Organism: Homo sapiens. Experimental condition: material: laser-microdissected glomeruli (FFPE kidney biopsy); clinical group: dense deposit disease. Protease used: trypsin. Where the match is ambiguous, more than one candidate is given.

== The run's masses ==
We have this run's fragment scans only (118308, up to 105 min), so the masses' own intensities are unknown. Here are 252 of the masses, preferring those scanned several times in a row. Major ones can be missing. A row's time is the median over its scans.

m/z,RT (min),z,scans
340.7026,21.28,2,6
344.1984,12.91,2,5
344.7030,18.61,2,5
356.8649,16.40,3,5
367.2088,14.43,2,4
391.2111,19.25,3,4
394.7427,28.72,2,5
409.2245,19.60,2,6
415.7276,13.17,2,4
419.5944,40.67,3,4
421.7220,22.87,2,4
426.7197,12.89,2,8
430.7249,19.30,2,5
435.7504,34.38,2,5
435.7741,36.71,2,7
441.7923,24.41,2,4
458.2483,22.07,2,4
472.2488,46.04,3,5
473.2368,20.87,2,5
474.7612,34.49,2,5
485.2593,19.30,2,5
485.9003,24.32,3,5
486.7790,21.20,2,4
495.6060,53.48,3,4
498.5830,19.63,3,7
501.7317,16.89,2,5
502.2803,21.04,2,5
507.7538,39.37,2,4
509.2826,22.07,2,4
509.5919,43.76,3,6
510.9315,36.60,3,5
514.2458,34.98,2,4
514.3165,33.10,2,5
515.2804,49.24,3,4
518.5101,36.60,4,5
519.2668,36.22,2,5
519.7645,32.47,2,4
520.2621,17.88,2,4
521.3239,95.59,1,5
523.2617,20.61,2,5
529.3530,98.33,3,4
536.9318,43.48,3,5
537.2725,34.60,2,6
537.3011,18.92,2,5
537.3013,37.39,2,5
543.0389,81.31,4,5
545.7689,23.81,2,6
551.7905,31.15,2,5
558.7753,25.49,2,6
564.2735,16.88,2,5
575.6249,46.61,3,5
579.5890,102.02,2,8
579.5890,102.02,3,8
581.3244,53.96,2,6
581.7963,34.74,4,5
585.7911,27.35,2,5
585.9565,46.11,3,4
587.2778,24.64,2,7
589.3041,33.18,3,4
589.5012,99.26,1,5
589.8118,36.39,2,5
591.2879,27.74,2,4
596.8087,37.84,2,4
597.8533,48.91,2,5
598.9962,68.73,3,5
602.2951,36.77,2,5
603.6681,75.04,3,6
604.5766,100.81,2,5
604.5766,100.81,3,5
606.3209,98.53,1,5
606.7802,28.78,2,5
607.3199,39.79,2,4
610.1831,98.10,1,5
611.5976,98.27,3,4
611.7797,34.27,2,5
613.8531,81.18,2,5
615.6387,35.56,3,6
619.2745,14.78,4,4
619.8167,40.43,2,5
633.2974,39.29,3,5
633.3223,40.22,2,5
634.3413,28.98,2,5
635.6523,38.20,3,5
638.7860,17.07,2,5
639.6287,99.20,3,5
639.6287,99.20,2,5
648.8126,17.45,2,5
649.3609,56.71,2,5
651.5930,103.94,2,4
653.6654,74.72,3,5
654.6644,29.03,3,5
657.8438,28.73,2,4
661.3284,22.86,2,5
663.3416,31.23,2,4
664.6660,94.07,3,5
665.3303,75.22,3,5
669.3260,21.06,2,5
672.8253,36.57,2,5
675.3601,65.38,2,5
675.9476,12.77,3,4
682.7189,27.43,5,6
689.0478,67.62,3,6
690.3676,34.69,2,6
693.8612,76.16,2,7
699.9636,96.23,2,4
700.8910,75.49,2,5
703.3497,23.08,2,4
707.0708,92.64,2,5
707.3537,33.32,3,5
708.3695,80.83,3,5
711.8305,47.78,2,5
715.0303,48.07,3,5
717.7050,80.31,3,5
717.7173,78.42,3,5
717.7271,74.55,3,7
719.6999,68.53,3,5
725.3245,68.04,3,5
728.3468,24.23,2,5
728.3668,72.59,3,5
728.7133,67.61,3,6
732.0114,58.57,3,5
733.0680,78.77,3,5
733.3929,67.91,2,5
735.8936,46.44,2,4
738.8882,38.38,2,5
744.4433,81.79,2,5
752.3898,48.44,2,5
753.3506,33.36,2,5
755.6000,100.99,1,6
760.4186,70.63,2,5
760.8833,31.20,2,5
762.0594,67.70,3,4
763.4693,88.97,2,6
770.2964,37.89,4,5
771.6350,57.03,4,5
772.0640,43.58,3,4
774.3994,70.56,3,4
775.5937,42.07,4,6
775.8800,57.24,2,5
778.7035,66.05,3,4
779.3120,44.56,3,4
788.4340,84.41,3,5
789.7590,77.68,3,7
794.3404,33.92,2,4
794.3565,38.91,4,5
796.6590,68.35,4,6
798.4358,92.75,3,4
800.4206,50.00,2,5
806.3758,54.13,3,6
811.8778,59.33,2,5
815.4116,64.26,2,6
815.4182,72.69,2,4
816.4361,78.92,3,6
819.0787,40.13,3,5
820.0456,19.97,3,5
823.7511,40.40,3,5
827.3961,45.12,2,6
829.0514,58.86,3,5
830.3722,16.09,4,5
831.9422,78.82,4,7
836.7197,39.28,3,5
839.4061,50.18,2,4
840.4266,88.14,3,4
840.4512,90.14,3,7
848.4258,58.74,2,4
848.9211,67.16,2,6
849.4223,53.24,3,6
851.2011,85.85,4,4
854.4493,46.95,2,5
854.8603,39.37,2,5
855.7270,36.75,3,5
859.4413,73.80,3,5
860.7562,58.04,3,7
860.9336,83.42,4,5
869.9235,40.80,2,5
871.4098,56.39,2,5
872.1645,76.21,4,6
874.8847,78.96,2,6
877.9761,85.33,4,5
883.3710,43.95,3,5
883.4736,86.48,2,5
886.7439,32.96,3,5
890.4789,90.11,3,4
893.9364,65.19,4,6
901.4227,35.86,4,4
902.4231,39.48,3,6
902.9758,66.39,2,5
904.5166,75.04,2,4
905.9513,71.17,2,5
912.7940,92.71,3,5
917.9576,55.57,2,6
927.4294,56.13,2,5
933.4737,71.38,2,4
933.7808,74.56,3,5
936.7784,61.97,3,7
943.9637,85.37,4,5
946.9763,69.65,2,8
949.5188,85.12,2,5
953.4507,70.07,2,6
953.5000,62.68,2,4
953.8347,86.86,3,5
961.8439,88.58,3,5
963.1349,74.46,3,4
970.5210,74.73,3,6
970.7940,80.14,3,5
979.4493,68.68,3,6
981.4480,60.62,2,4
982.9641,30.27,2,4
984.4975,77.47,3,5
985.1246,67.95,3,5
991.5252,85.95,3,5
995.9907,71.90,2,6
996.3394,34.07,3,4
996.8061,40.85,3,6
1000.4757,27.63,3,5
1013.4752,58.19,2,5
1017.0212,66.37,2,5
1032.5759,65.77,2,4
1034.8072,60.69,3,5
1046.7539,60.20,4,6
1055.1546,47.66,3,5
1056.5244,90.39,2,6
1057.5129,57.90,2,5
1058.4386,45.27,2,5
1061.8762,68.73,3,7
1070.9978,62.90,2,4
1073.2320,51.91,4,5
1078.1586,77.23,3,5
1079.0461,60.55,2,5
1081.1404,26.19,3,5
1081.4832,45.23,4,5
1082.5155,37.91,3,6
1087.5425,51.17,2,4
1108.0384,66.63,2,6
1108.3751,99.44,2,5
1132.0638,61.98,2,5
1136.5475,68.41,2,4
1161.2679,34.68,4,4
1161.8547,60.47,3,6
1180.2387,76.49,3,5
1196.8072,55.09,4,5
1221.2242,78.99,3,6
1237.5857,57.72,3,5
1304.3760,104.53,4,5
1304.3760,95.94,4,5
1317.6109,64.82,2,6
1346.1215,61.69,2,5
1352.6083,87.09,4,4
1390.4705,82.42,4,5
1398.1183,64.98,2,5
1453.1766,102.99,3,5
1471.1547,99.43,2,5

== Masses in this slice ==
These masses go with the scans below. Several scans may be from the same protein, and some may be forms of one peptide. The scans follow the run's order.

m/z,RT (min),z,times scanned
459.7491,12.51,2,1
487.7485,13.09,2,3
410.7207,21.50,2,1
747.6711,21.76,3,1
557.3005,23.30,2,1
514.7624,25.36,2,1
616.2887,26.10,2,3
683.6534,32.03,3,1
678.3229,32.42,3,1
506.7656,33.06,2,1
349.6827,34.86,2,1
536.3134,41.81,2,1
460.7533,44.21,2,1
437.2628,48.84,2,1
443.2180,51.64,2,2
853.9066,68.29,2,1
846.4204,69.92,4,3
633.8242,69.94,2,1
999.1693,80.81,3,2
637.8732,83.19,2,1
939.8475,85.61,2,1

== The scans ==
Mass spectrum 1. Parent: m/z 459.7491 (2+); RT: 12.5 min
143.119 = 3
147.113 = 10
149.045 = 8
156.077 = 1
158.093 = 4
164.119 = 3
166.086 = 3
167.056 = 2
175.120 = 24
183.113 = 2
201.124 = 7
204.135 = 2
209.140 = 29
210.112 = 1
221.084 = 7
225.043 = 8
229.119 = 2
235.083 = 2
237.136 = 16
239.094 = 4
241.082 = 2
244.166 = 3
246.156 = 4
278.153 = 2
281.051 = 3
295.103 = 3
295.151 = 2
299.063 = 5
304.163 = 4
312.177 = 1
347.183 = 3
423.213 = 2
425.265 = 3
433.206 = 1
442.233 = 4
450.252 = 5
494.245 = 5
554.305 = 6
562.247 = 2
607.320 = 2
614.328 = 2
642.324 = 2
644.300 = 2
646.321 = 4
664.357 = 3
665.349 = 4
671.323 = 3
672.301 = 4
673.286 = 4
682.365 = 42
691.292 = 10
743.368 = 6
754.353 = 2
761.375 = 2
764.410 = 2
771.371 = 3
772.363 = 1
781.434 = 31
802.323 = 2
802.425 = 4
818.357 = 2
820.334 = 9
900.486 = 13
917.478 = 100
What each peak is: y(1) +R 175.120 | y(2) +H 312.177 | y(3) +L 425.265 | y(4) +E 554.305 | y(5) +Q 682.365 | y(6) +V 781.434 | b(2) +HV 237.136 | b(4) +QE 494.245 | b(5) +L 607.320 | b(5)++ 304.163 | y(1)-NH3 158.093 | y(2)-NH3 295.151 | y(5)-H2O 664.357 | y(5)-NH3 665.349 | y(6)-NH3 764.410 | b(3)-H2O 347.183 | a(2) 209.140
Proposed peptide: HVQELHR (0.99)

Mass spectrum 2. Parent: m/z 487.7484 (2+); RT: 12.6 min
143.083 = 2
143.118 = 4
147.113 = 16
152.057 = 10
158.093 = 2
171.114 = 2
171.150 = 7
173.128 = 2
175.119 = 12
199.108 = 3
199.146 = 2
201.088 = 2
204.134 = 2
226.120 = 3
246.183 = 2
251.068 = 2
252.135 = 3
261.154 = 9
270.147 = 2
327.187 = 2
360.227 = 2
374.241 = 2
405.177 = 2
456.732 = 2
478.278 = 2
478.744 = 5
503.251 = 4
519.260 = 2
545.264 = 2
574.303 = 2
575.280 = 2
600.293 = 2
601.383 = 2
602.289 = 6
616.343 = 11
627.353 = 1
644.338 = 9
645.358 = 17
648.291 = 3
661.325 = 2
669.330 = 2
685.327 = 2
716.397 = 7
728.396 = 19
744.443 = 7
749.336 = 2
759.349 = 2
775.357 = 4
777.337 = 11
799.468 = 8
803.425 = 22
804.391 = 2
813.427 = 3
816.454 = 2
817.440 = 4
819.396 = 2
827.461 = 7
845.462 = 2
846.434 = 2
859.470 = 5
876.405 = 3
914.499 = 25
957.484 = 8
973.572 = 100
What each peak is: y(1) +K 147.113 | y(2) +G 204.134 | y(3) +G 261.154 | y(4) +I 374.241 | y(7) +GNA 616.343 | y(8) +K 744.443 | y(9) +D 859.470 | precursor-H2O++ 478.744
Proposed peptide: DDKGNAIGGK (0.90)

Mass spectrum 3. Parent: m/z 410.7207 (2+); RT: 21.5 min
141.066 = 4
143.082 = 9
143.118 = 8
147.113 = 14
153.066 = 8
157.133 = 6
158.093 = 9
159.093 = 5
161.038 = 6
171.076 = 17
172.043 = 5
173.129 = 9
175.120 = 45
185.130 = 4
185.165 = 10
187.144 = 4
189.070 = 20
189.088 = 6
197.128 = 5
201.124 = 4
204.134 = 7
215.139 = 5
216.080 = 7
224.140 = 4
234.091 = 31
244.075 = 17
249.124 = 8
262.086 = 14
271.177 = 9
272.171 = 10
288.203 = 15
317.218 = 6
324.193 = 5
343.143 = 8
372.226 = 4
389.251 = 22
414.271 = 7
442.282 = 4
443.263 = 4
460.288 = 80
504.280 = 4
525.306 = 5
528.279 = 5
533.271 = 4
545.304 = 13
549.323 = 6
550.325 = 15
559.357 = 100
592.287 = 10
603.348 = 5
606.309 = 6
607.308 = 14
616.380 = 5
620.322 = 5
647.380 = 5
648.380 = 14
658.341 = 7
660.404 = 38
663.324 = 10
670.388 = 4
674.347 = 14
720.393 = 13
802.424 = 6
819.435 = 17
What each peak is: y(1) +R 175.120 | y(3) +LT 389.251 | y(4) +A 460.288 | y(5) +V 559.357 | b(2) +M[Oxidation]N 262.086 | y(1)-NH3 158.093 | y(3)-NH3 372.226 | y(4)-H2O 442.282 | y(4)-NH3 443.263 | y(5)-H2O++ 271.177 | b(2)-H2O 244.075 | b(3)-H2O 343.143 | a(2) 234.091 | int(AL-CO) 157.133 | int(AL) 185.130 | int(LT-CO) 187.144 | int(LT-H2O) 197.128 | int(LT) 215.139
Proposed peptide: M[Oxidation]NVALTR (0.80); else M[Oxidation]NVATLR (0.15)
These differ by one swap of neighbours.

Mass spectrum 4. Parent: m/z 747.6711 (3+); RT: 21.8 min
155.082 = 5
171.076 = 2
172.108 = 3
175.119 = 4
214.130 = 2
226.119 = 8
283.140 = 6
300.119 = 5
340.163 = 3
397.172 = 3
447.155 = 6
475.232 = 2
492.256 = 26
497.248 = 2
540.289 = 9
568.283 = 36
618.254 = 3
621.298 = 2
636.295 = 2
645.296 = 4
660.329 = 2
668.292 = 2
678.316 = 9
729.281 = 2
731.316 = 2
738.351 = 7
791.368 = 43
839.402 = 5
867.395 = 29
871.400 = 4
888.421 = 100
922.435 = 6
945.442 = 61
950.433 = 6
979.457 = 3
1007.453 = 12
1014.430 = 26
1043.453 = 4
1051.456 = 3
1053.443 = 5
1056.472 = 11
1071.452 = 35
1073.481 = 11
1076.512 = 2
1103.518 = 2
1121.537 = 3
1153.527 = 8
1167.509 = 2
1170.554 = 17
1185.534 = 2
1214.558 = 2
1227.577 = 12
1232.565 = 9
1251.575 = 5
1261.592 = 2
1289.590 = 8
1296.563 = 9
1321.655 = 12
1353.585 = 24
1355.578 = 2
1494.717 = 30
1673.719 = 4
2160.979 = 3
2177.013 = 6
What each peak is: y(1) +R 175.119 | y(4) +P[Oxidation]GF 492.256 | y(5) +E 621.298 | y(6) +G 678.316 | y(7) +P[Oxidation] 791.368 | y(8) +P 888.421 | y(9) +G 945.442 | y(11) +PQ 1170.554 | y(12) +G 1227.577 | y(16) 1673.719 | b(2) +RG 214.130 | b(5) +P[Oxidation]P[Oxidation]G 497.248 | b(6) +A 568.283 | b(8) +P[Oxidation]G 738.351 | b(9) +E 867.395 | b(10) +M[Oxidation] 1014.430 | b(11) +G 1071.452 | b(13) +PQ 1296.563 | b(14) +G 1353.585 | y(4)-NH3 475.232 | y(8)-NH3 871.400 | y(10)-NH3 1056.472 | y(11)-NH3 1153.527 | b(10)-CH4SO 950.433 | b(11)-CH4SO 1007.453 | b(11)-H2O 1053.443 | b(13)-CH4SO 1232.565 | b(14)-CH4SO 1289.590 | b(14)-H2O++ 668.292 | a(6) 540.289 | a(9) 839.402 | a(11) 1043.453 | int(GP) 155.082 | int(GP[Oxidation]) 171.076 | int(PQ) 226.119 | int(GPQ) 283.140 | int(P[Oxidation]GE) 300.119 | int(GPQG) 340.163 | int(PP[Oxidation]GE) 397.172 | int(P[Oxidation]GEM[Oxidation]) 447.155
Proposed peptide: RGP[Oxidation]P[Oxidation]GAP[Oxidation]GEM[Oxidation]GPQGPP[Oxidation]GEP[Oxidation]GFR (0.70)

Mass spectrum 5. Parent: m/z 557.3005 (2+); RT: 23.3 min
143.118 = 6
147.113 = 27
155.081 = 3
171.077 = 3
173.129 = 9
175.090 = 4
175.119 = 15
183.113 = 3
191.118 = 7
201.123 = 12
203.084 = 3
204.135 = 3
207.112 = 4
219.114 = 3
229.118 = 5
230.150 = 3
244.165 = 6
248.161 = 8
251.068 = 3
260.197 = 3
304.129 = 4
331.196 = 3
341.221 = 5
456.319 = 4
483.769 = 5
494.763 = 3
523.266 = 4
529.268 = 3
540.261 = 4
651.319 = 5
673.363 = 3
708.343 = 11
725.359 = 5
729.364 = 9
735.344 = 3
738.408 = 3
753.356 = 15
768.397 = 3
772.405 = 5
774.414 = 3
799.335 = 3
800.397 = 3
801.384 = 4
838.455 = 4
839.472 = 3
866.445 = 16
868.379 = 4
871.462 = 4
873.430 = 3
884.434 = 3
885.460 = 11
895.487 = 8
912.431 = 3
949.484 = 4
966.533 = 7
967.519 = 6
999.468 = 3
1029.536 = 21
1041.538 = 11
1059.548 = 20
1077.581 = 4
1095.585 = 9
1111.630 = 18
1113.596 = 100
What each peak is: none
Proposed peptide: no peptide assigned

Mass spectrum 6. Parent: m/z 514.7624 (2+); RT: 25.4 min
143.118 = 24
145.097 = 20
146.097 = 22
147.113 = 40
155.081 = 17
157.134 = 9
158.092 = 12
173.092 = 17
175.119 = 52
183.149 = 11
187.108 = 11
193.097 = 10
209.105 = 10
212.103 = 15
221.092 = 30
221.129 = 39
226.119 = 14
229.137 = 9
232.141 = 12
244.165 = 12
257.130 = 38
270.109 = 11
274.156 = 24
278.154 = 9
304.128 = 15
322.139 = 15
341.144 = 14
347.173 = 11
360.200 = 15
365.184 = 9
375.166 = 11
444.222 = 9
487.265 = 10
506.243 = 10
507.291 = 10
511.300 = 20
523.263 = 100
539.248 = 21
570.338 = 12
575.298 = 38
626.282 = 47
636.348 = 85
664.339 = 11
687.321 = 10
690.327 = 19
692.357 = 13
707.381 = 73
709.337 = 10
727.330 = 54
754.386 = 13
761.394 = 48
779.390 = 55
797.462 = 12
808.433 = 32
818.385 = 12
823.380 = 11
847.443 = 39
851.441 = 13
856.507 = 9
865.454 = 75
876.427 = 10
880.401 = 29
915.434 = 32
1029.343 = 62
What each peak is: y(1) +R 175.119 | y(5) 575.298 | y(6) +D 690.327 | y(7) +Q 818.385 | y(8) +P 915.434 | b(7) 707.381 | y(1)-NH3 158.092 | y(5)-CH4SO 511.300 | y(7)-CH4SO 754.386 | y(8)-CH4SO 851.441 | a(2) 183.149
Proposed peptide: LPQDPVGM[Oxidation]R (0.99)

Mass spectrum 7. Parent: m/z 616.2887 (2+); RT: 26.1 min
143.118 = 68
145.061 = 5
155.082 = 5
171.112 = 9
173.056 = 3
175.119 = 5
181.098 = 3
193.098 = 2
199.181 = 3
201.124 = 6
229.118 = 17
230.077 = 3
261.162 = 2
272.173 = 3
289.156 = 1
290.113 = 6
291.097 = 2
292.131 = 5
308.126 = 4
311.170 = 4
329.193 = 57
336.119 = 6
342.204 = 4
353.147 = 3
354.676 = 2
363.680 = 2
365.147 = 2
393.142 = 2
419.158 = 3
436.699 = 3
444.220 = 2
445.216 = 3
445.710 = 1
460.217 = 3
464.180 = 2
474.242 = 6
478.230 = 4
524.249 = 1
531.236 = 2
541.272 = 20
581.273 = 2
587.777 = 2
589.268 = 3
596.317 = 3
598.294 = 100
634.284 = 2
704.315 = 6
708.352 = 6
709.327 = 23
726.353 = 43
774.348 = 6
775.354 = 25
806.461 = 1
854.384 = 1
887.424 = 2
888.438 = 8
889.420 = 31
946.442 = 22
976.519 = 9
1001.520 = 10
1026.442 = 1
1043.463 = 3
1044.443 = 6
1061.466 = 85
What each peak is: y(1) +R 175.119 | y(2) +P 272.173 | y(3) +G 329.193 | y(4) +D 444.220 | y(5) +P 541.272 | y(6) +G 598.294 | y(7) +Q 726.353 | y(7)++ 363.680 | y(8) +Y 889.420 | y(8)++ 445.216 | y(9) +G 946.442 | y(10) +D 1061.466 | y(10)++ 531.236 | y(11)++ +L 587.777 | b(2) +GL 171.112 | b(6) 634.284 | y(5)-NH3 524.249 | y(6)-NH3 581.273 | y(7)-NH3 709.327 | y(7)-H2O++ 354.676 | y(8)-NH3++ 436.699 | y(10)-H2O 1043.463 | y(10)-NH3 1044.443 | a(2) 143.118 | int(DG-CO) 145.061 | int(GP) 155.082 | int(DG) 173.056 | int(YQ) 292.131 | int(DGY) 336.119 | int(DGYQ) 464.180
Proposed peptide: GLDGYQGPDGPR (0.99)
Probable second peptide in the scan: VEIIANDQGNR [z=2] - b(2) 229.118 | b(3) 342.204 | y(4) 474.242 | y(5) 589.268 | y(7) 774.348

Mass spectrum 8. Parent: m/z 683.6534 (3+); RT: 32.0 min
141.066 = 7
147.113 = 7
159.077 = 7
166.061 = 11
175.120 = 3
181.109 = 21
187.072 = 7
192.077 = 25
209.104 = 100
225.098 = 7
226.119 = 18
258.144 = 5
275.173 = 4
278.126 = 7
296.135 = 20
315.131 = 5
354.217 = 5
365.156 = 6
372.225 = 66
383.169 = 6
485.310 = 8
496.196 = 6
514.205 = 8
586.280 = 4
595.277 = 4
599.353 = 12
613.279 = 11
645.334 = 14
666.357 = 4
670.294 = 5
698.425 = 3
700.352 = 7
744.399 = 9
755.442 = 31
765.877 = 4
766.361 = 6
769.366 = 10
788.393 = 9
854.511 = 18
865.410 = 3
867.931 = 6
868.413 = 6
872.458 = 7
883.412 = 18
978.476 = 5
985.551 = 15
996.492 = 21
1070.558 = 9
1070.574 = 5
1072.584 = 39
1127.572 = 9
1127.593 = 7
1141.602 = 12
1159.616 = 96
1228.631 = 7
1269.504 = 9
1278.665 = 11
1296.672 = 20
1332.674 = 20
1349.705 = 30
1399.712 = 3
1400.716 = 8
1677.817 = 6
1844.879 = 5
What each peak is: y(1) +K 147.113 | y(6) 645.334 | y(7) +V 744.399 | y(9) +GA 872.458 | y(11) +PT 1070.558 | y(12) +G 1127.572 | y(13) +T 1228.631 | y(15) +GN 1399.712 | y(15)++ 700.352 | y(16)++ +M 765.877 | y(17) +F 1677.817 | y(18)++ +G 867.931 | b(2) +GE 187.072 | b(3) +Q 315.131 | y(19)-H2O 1844.879 | a(2) 159.077
Proposed peptide: GEQGFMGNTGPTGAVGDRGP[Oxidation]K (0.35)

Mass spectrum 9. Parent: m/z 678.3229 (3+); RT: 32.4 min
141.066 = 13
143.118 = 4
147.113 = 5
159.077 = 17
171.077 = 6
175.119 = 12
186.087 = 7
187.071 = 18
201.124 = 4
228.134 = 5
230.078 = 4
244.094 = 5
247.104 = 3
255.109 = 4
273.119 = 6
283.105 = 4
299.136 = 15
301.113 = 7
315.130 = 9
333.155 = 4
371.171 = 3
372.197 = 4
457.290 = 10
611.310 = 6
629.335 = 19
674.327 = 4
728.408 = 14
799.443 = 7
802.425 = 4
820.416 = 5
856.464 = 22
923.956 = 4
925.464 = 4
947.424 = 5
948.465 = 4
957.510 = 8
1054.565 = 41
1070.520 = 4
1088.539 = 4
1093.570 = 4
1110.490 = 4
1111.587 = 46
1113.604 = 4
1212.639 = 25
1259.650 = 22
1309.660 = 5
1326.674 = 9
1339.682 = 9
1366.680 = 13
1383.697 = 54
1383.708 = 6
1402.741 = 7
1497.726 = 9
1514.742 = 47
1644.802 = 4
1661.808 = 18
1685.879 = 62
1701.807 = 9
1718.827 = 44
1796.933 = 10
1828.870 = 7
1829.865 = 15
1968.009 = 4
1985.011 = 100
What each peak is: y(1) +K 147.113 | y(4) +RGP 457.290 | y(6) +GD 629.335 | y(7) +V 728.408 | y(8) +A 799.443 | y(9) +G 856.464 | y(10) +T 957.510 | y(11) +P 1054.565 | y(12) +G 1111.587 | y(13) +T 1212.639 | y(14) +N 1326.674 | y(15) +G 1383.697 | y(16) +M 1514.742 | y(17) +F 1661.808 | y(18) +G 1718.827 | y(19)++ +Q 923.956 | b(2) +GE 187.071 | b(3) +Q 315.130 | y(12)-H2O 1093.570 | y(14)-NH3 1309.660 | y(15)-NH3 1366.680 | y(16)-NH3 1497.726 | y(18)-NH3 1701.807 | y(19)-H2O 1828.870 | y(19)-NH3 1829.865 | a(2) 159.077 | int(QG) 186.087 | int(GAV) 228.134 | int(GNT-H2O) 255.109 | int(GNT) 273.119 | int(QGF) 333.155
Proposed peptide: GEQGFMGNTGPTGAVGDRGPK (0.99)

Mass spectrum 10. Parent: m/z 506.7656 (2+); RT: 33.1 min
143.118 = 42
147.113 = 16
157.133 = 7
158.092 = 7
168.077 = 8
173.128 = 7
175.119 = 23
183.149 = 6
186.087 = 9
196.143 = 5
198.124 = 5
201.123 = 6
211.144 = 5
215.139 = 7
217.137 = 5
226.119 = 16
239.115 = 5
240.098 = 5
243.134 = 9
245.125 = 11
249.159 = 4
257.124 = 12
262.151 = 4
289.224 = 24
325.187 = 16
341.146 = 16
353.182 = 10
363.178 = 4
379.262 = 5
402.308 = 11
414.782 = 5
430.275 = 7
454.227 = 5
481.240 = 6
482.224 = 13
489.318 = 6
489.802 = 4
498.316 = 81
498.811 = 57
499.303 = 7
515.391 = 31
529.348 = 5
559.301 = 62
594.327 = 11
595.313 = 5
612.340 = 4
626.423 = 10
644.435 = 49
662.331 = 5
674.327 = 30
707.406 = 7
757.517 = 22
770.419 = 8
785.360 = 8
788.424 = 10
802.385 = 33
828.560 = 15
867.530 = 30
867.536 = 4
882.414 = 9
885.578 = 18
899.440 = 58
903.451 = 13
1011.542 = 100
Compared with scan 6, the neutral mass is about 15.99 Da lighter. Shared peaks include that scan's y(1). Shifted by that mass: scan 6's y(5) to 559.301, y(6) to 674.327, y(7) to 802.385, y(8) to 899.440.
What each peak is: y(1) +R 175.119 | y(3) +GM 363.178 | y(5) +PV 559.301 | y(6) +D 674.327 | y(7) +Q 802.385 | y(8) +P 899.440 | b(2) +LP 211.144 | b(4) +QD 454.227 | y(1)-NH3 158.092 | y(7)-NH3 785.360 | y(8)-NH3 882.414 | a(2) 183.149 | int(PQD) 341.146
Proposed peptide: LPQDPVGMR (0.99)

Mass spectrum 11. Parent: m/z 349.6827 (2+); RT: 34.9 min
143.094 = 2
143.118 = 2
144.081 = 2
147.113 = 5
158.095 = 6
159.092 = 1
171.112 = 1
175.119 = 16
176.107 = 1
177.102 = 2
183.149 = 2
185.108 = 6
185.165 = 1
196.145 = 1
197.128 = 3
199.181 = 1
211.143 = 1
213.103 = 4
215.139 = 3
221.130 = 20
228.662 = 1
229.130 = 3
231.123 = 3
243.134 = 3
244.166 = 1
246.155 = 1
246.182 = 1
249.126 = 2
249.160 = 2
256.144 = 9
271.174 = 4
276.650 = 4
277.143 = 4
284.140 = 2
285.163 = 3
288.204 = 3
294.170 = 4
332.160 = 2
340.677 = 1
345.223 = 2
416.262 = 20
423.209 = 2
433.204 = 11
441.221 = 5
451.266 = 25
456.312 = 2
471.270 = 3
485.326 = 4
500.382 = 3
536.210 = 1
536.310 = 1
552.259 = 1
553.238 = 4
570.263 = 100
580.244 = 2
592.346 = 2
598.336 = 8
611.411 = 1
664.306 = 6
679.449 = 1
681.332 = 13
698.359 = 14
What each peak is: y(1) +R 175.119 | y(3) +IG 345.223 | y(4) +A 416.262 | y(6)++ +NG 294.170 | y(1)-NH3 158.095 | precursor-H2O++ 340.677 | precursor 698.359
Proposed peptide: [Gln->pyro-Glu]-QNGAIGR (0.80); else [Gln->pyro-Glu]-QNGAGIR (0.05)
These differ by one swap of neighbours.

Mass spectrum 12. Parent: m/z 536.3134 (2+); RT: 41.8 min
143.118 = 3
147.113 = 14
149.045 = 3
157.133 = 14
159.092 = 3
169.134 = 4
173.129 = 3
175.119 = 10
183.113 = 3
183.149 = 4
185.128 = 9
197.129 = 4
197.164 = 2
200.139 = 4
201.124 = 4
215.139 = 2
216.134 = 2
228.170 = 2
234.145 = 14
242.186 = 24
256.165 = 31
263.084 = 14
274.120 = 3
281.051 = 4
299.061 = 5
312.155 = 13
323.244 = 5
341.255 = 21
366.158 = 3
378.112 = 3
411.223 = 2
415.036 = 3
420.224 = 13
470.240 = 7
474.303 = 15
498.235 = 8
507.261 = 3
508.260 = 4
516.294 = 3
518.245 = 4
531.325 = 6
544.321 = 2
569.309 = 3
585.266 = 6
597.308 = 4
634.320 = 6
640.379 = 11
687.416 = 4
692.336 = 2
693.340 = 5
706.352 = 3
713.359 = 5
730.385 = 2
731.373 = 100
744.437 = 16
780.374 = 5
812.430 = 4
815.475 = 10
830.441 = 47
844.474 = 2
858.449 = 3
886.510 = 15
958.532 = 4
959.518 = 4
What each peak is: y(1) +K 147.113 | y(2) +S 234.145 | y(3) +W 420.224 | y(5) +VD 634.320 | y(6) +P 731.373 | y(7) +V 830.441 | y(8) +K 958.532 | b(2) +IK 242.186 | b(3) +V 341.255 | y(2)-H2O 216.134 | y(6)-H2O 713.359 | y(7)-H2O 812.430 | b(3)-H2O 323.244 | int(VP-CO) 169.134 | int(VP) 197.129 | int(KV) 228.170 | int(WS) 274.120 | int(PVD) 312.155 | int(VPVD) 411.223 | int(PVDW) 498.235 | int(PVDWS) 585.266 | imm W 159.092
Proposed peptide: IKVPVDWSK (0.99)

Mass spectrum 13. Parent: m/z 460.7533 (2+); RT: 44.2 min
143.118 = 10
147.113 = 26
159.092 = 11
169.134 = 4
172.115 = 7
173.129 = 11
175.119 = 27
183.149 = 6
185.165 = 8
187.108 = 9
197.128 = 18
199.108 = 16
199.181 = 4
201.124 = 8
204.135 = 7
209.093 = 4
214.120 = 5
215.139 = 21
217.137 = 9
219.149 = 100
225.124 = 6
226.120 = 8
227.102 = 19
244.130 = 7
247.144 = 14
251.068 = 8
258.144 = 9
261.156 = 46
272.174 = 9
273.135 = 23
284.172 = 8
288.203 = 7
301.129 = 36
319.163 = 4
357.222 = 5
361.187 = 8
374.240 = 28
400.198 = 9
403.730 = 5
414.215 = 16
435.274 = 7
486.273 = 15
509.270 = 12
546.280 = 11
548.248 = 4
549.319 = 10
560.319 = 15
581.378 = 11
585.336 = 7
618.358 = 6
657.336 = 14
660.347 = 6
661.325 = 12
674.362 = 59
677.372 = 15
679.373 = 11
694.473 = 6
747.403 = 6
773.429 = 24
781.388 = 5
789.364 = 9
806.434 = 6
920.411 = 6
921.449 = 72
What each peak is: y(1) +K 147.113 | y(2) +N 261.156 | y(3) +I 374.240 | y(4) +W 560.319 | y(5) +N 674.362 | y(6) +V 773.429 | b(2) +FV 247.144 | b(3) +N 361.187 | b(5) +WI 660.347 | y(2)-NH3 244.130 | y(5)-NH3 657.336 | a(2) 219.149 | int(VNW) 400.198 | int(NWI) 414.215 | imm W 159.092
Proposed peptide: FVNWINK (0.99)

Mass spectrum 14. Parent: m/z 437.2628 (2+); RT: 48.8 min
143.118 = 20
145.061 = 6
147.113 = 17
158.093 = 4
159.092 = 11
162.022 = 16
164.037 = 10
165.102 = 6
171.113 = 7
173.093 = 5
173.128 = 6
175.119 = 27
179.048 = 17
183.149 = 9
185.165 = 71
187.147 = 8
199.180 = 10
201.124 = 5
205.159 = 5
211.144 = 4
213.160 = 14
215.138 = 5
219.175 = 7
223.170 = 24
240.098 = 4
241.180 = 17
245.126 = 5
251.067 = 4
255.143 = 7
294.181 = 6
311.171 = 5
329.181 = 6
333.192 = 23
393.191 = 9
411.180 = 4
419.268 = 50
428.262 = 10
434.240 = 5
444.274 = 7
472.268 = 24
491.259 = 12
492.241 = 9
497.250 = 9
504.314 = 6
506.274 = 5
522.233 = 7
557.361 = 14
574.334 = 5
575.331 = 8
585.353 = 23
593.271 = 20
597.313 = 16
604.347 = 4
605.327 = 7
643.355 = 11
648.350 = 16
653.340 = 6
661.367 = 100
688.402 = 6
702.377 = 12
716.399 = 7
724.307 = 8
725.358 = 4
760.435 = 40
What each peak is: y(1) +K 147.113 | y(2) +W 333.192 | y(3) +T 434.240 | y(4) +G 491.259 | y(5) +L 604.347 | y(6) +G 661.367 | y(7) +V 760.435 | b(2) +IV 213.160 | y(6)-H2O 643.355 | a(2) 185.165 | precursor-H2O++ 428.262 | int(GLGT) 329.181 | imm W 159.092
Proposed peptide: IVGLGTWK (0.99)

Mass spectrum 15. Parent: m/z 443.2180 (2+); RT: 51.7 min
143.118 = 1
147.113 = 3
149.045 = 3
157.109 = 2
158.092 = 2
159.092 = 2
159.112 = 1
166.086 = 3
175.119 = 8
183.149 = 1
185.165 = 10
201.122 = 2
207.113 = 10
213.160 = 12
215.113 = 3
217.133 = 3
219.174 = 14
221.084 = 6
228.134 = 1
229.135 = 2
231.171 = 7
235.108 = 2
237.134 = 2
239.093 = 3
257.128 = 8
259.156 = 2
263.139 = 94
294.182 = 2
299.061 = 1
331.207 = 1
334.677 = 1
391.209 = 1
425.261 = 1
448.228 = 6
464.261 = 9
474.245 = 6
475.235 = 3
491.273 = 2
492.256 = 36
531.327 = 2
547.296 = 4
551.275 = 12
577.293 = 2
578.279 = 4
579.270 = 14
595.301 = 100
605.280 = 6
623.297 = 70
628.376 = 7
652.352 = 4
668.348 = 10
What each peak is: y(1) +F 166.086 | y(2) +P 263.139 | b(3) +RFS 391.209 | b(4) +T 492.256 | b(5) +M 623.297 | b(4)-H2O 474.245 | b(5)-H2O 605.280 | a(4) 464.261 | a(5) 595.301 | int(FS-CO) 207.113 | int(FS) 235.108
Proposed peptide: RFSTMPF (0.90)

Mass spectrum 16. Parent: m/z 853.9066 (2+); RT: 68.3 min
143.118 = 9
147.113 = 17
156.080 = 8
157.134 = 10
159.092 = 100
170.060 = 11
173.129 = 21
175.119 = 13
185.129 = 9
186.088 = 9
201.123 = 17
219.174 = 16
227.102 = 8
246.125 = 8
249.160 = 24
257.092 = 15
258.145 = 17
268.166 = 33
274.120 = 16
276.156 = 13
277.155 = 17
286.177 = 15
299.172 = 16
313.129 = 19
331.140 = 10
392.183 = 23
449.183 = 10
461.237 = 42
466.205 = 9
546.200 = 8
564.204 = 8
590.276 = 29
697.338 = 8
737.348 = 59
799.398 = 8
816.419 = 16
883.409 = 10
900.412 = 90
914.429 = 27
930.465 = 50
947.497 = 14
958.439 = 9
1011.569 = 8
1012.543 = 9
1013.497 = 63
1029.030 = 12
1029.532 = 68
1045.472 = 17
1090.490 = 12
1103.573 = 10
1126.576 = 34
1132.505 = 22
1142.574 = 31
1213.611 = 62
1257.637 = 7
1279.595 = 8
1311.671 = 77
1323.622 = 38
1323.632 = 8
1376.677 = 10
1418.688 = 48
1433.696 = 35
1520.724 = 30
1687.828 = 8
What each peak is: y(1) +K 147.113 | y(2) +E 276.156 | y(4) +GQ 461.237 | y(5) +E 590.276 | y(6) +F 737.348 | y(7) +Y 900.412 | y(8) +L 1013.497 | y(9) +L 1126.576 | y(10) +S 1213.611 | y(11) +Y 1376.677 | y(12) +G 1433.696 | y(13) +S 1520.724 | b(2) +WS 274.120 | b(3) +G 331.140 | y(2)-H2O 258.145 | b(3)-H2O 313.129 | a(2) 246.125 | int(SL-CO) 173.129 | int(GQ) 186.088 | int(SL) 201.123 | int(LY-CO) 249.160 | int(LY) 277.155 | imm W 159.092
Proposed peptide: WSGYSLLYFEGQEK (0.99)

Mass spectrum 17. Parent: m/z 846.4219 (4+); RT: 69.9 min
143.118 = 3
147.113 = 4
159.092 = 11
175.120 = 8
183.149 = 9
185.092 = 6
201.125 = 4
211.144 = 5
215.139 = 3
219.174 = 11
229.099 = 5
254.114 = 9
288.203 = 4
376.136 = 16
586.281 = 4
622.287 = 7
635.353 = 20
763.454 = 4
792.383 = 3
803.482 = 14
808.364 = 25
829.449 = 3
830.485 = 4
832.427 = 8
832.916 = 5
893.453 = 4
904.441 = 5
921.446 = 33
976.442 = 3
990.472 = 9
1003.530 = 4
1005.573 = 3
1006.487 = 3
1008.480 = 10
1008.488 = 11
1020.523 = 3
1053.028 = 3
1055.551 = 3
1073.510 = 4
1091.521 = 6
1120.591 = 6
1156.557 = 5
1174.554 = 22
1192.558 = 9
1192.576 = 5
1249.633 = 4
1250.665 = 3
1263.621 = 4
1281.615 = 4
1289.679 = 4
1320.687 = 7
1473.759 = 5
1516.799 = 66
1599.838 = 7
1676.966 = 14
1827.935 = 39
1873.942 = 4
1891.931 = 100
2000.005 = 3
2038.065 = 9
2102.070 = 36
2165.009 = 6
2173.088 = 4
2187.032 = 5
What each peak is: none
Proposed peptide: no peptide assigned

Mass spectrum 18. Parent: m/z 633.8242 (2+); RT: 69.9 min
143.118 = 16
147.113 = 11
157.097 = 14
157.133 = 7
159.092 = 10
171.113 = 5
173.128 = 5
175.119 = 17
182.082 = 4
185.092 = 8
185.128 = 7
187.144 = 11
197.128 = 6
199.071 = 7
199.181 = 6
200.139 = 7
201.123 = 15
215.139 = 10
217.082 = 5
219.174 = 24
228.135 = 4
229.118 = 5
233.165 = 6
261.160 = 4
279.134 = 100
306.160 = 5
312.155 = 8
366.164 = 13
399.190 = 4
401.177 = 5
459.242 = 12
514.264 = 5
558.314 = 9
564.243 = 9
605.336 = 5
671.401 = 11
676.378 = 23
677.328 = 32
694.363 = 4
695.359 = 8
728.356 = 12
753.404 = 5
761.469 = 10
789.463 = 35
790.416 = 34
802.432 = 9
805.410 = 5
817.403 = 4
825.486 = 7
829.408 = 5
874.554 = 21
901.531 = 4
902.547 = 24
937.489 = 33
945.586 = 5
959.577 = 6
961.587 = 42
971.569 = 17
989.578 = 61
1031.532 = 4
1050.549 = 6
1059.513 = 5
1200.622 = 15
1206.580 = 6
What each peak is: y(1) +R 175.119 | y(2) +M 306.160 | y(4) +EE 564.243 | y(5) +L 677.328 | y(6) +L 790.416 | y(7) +F 937.489 | y(8) +L 1050.549 | b(2) +ES 217.082 | b(2)-H2O 199.071 | b(3)-H2O 312.155
Proposed peptide: ESLFLLEEMR (0.99)

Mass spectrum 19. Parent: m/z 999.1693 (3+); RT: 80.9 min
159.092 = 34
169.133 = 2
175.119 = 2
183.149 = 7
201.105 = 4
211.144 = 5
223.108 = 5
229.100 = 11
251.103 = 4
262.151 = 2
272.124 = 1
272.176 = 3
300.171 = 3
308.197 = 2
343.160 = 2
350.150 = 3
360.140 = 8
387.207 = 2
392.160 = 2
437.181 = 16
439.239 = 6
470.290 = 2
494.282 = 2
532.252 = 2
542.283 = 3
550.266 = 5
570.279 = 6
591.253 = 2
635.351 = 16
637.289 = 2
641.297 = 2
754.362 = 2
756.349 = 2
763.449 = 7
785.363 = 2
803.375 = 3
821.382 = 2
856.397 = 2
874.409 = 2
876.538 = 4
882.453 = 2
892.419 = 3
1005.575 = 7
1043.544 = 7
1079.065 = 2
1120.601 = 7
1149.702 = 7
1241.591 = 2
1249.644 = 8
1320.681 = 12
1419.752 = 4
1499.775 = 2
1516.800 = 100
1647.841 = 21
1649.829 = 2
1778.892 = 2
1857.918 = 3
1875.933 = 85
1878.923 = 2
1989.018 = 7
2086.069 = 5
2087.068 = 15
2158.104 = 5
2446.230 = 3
What each peak is: y(1) +R 175.119 | y(2) +S 262.151 | y(5) +PYI 635.351 | y(6) +K 763.449 | y(7) +I 876.538 | y(8) +E 1005.575 | y(9) +D 1120.601 | y(10) +E 1249.644 | y(11) +A 1320.681 | y(12) +V 1419.752 | y(13) +P 1516.800 | y(14) +M 1647.841 | y(15) +M 1778.892 | y(17) +LP 1989.018 | y(18) +P 2086.069 | y(18)++ 1043.544 | y(19)++ +A 1079.065 | y(22) +STT 2446.230 | b(2) +SY 251.103 | b(3) +W 437.181 | b(4) +L 550.266 | y(8)-H2O++ 494.282 | y(13)-NH3 1499.775 | b(4)-H2O 532.252 | b(7)-H2O 821.382 | b(8)-H2O 892.419 | a(2) 223.108 | int(PL-CO) 183.149 | int(PM-CO) 201.105 | int(PL) 211.144 | int(PM) 229.100 | int(WL-CO) 272.176 | int(WL) 300.171 | int(PLP) 308.197 | int(YW) 350.150 | int(PMM) 360.140 | int(PLPM) 439.239 | int(PLPMM) 570.279 | imm W 159.092
Proposed peptide: SYWLSTTAPLPMMPVAEDEIKPYISR (0.99)

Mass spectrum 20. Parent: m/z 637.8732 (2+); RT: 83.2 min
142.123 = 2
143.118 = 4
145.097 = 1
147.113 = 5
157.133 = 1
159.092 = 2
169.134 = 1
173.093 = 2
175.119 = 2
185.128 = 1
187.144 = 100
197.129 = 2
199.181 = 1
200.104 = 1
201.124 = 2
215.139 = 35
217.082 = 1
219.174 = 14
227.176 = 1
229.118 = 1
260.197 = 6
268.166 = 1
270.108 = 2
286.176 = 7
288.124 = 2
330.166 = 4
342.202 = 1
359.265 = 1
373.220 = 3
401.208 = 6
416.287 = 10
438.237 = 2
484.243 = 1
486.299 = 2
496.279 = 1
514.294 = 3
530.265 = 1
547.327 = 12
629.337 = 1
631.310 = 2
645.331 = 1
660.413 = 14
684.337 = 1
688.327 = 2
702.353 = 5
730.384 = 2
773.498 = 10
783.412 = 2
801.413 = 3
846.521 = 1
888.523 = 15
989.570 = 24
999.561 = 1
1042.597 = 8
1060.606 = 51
What each peak is: y(1) +K 147.113 | y(2) +L 260.197 | y(3) +V 359.265 | y(4) +G 416.287 | y(5) +M 547.327 | y(6) +L 660.413 | y(7) +I 773.498 | y(8) +D 888.523 | y(9) +T 989.570 | y(10) +A 1060.606 | b(2) +TL 215.139 | b(3) +A 286.176 | y(10)-H2O 1042.597 | b(2)-H2O 197.129 | b(3)-H2O 268.166 | b(5)-H2O 484.243 | a(2) 187.144 | int(AT-CO) 145.097 | int(LA-CO) 157.133 | int(AT) 173.093 | int(LA) 185.128 | int(IL-CO) 199.181 | int(DI-CO) 201.124 | int(TD) 217.082 | int(IL) 227.176 | int(DI) 229.118 | int(TDI) 330.166 | int(DIL) 342.202
Proposed peptide: TLATDILMGVLK (0.99)

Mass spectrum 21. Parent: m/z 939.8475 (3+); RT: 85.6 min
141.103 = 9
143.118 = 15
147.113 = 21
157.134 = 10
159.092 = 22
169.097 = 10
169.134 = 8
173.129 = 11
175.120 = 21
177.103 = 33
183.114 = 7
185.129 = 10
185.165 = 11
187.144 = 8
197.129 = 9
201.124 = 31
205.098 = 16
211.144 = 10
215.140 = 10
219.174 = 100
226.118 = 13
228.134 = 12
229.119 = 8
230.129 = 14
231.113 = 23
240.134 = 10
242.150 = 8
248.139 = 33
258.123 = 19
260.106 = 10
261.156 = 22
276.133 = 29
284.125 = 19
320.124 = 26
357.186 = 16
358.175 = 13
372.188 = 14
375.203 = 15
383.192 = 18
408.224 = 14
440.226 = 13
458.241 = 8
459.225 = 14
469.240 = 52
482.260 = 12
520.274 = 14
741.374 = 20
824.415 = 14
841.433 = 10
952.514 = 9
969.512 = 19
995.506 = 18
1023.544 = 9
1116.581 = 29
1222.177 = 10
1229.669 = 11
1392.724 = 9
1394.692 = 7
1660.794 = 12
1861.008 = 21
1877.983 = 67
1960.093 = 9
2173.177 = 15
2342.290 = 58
What each peak is: y(1) +K 147.113 | y(2) +N 261.156 | y(3) +F 408.224 | y(8) 952.514 | y(9) +A 1023.544 | y(17) 1861.008 | y(18) +V 1960.093 | y(22) 2342.290 | y(23)++ +T 1222.177 | b(2) +QF 276.133 | b(3) +V 375.203 | b(16)++ 841.433 | b(2)-H2O 258.123 | b(3)-H2O 357.186 | b(3)-NH3 358.175 | b(4)-H2O 458.241 | b(4)-NH3 459.225 | a(2) 248.139 | int(PAD) 284.125 | int(PADV) 383.192 | int(PADVV) 482.260
Proposed peptide: QFVTPADVVSGNPK[Methyl]LNLAFVANLFNK (0.35)

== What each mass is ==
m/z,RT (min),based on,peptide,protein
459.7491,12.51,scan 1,HVQELHR,APOA5
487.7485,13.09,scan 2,DDKGNAIGGK,AKR1B10
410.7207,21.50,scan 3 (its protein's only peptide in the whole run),M[Oxidation]NVALTR (uncertain),"ZGRF1, if the peptide is right (rests on one peptide)"
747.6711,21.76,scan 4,RGP[Oxidation]P[Oxidation]GAP[Oxidation]GEM[Oxidation]GPQGPP[Oxidation]GEP[Oxidation]GFR (uncertain),"COL4A2, if the peptide is right"
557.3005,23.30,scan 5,unknown,-
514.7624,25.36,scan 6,LPQDPVGM[Oxidation]R,APOA5
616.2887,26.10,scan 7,GLDGYQGPDGPR,COL4A2
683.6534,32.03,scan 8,GEQGFMGNTGPTGAVGDRGP[Oxidation]K (only a guess),"COL4A2, if the peptide is right"
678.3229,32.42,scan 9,GEQGFMGNTGPTGAVGDRGPK,COL4A2
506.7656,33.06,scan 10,LPQDPVGMR,APOA5
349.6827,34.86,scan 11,[Gln->pyro-Glu]-QNGAIGR (uncertain),"DHX15, if the peptide is right"
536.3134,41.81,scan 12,IKVPVDWSK,PLS3
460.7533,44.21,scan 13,FVNWINK,PLS3 (or a close relative)
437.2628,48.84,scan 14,IVGLGTWK,AKR1B10
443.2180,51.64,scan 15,RFSTMPF,COL4A2 (or a close relative)
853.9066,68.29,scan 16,WSGYSLLYFEGQEK,COL4A2
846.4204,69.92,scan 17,unknown,-
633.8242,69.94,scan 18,ESLFLLEEMR,MYO1E
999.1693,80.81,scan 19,SYWLSTTAPLPMMPVAEDEIKPYISR,COL4A2
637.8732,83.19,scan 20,TLATDILMGVLK,DHX15
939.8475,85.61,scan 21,QFVTPADVVSGNPK[Methyl]LNLAFVANLFNK (only a guess),"PLS3, if the peptide is right"

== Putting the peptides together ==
- Scans 1, 6 and 10: 2 peptides of Apolipoprotein A-V (APOA5, Q6Q788). These scans cover residues 85-93 and 205-211 of its 366 residues.
- Scans 2 and 14: 2 peptides of Aldo-keto reductase family 1 member B10 (AKR1B10, O60218). These scans cover residues 15-22 and 126-135 of its 316 residues.
- Scans 7, 9, 15, 16 and 19: 5 peptides of Collagen alpha-2(IV) chain (COL4A2, P08572). These scans cover residues 323-334, 1350-1370, 1512-1525, 1540-1546 and 1564-1589 of its 1712 residues. 1 of the peptides could also come from a close relative. Scans 4 and 8 may belong here too.
- Scans 12 and 13: 2 peptides of Plastin-3 (PLS3, P13797). These scans cover residues 129-135 and 436-444 of its 630 residues. 1 of the peptides could also come from a close relative. Scan 21 may belong here too.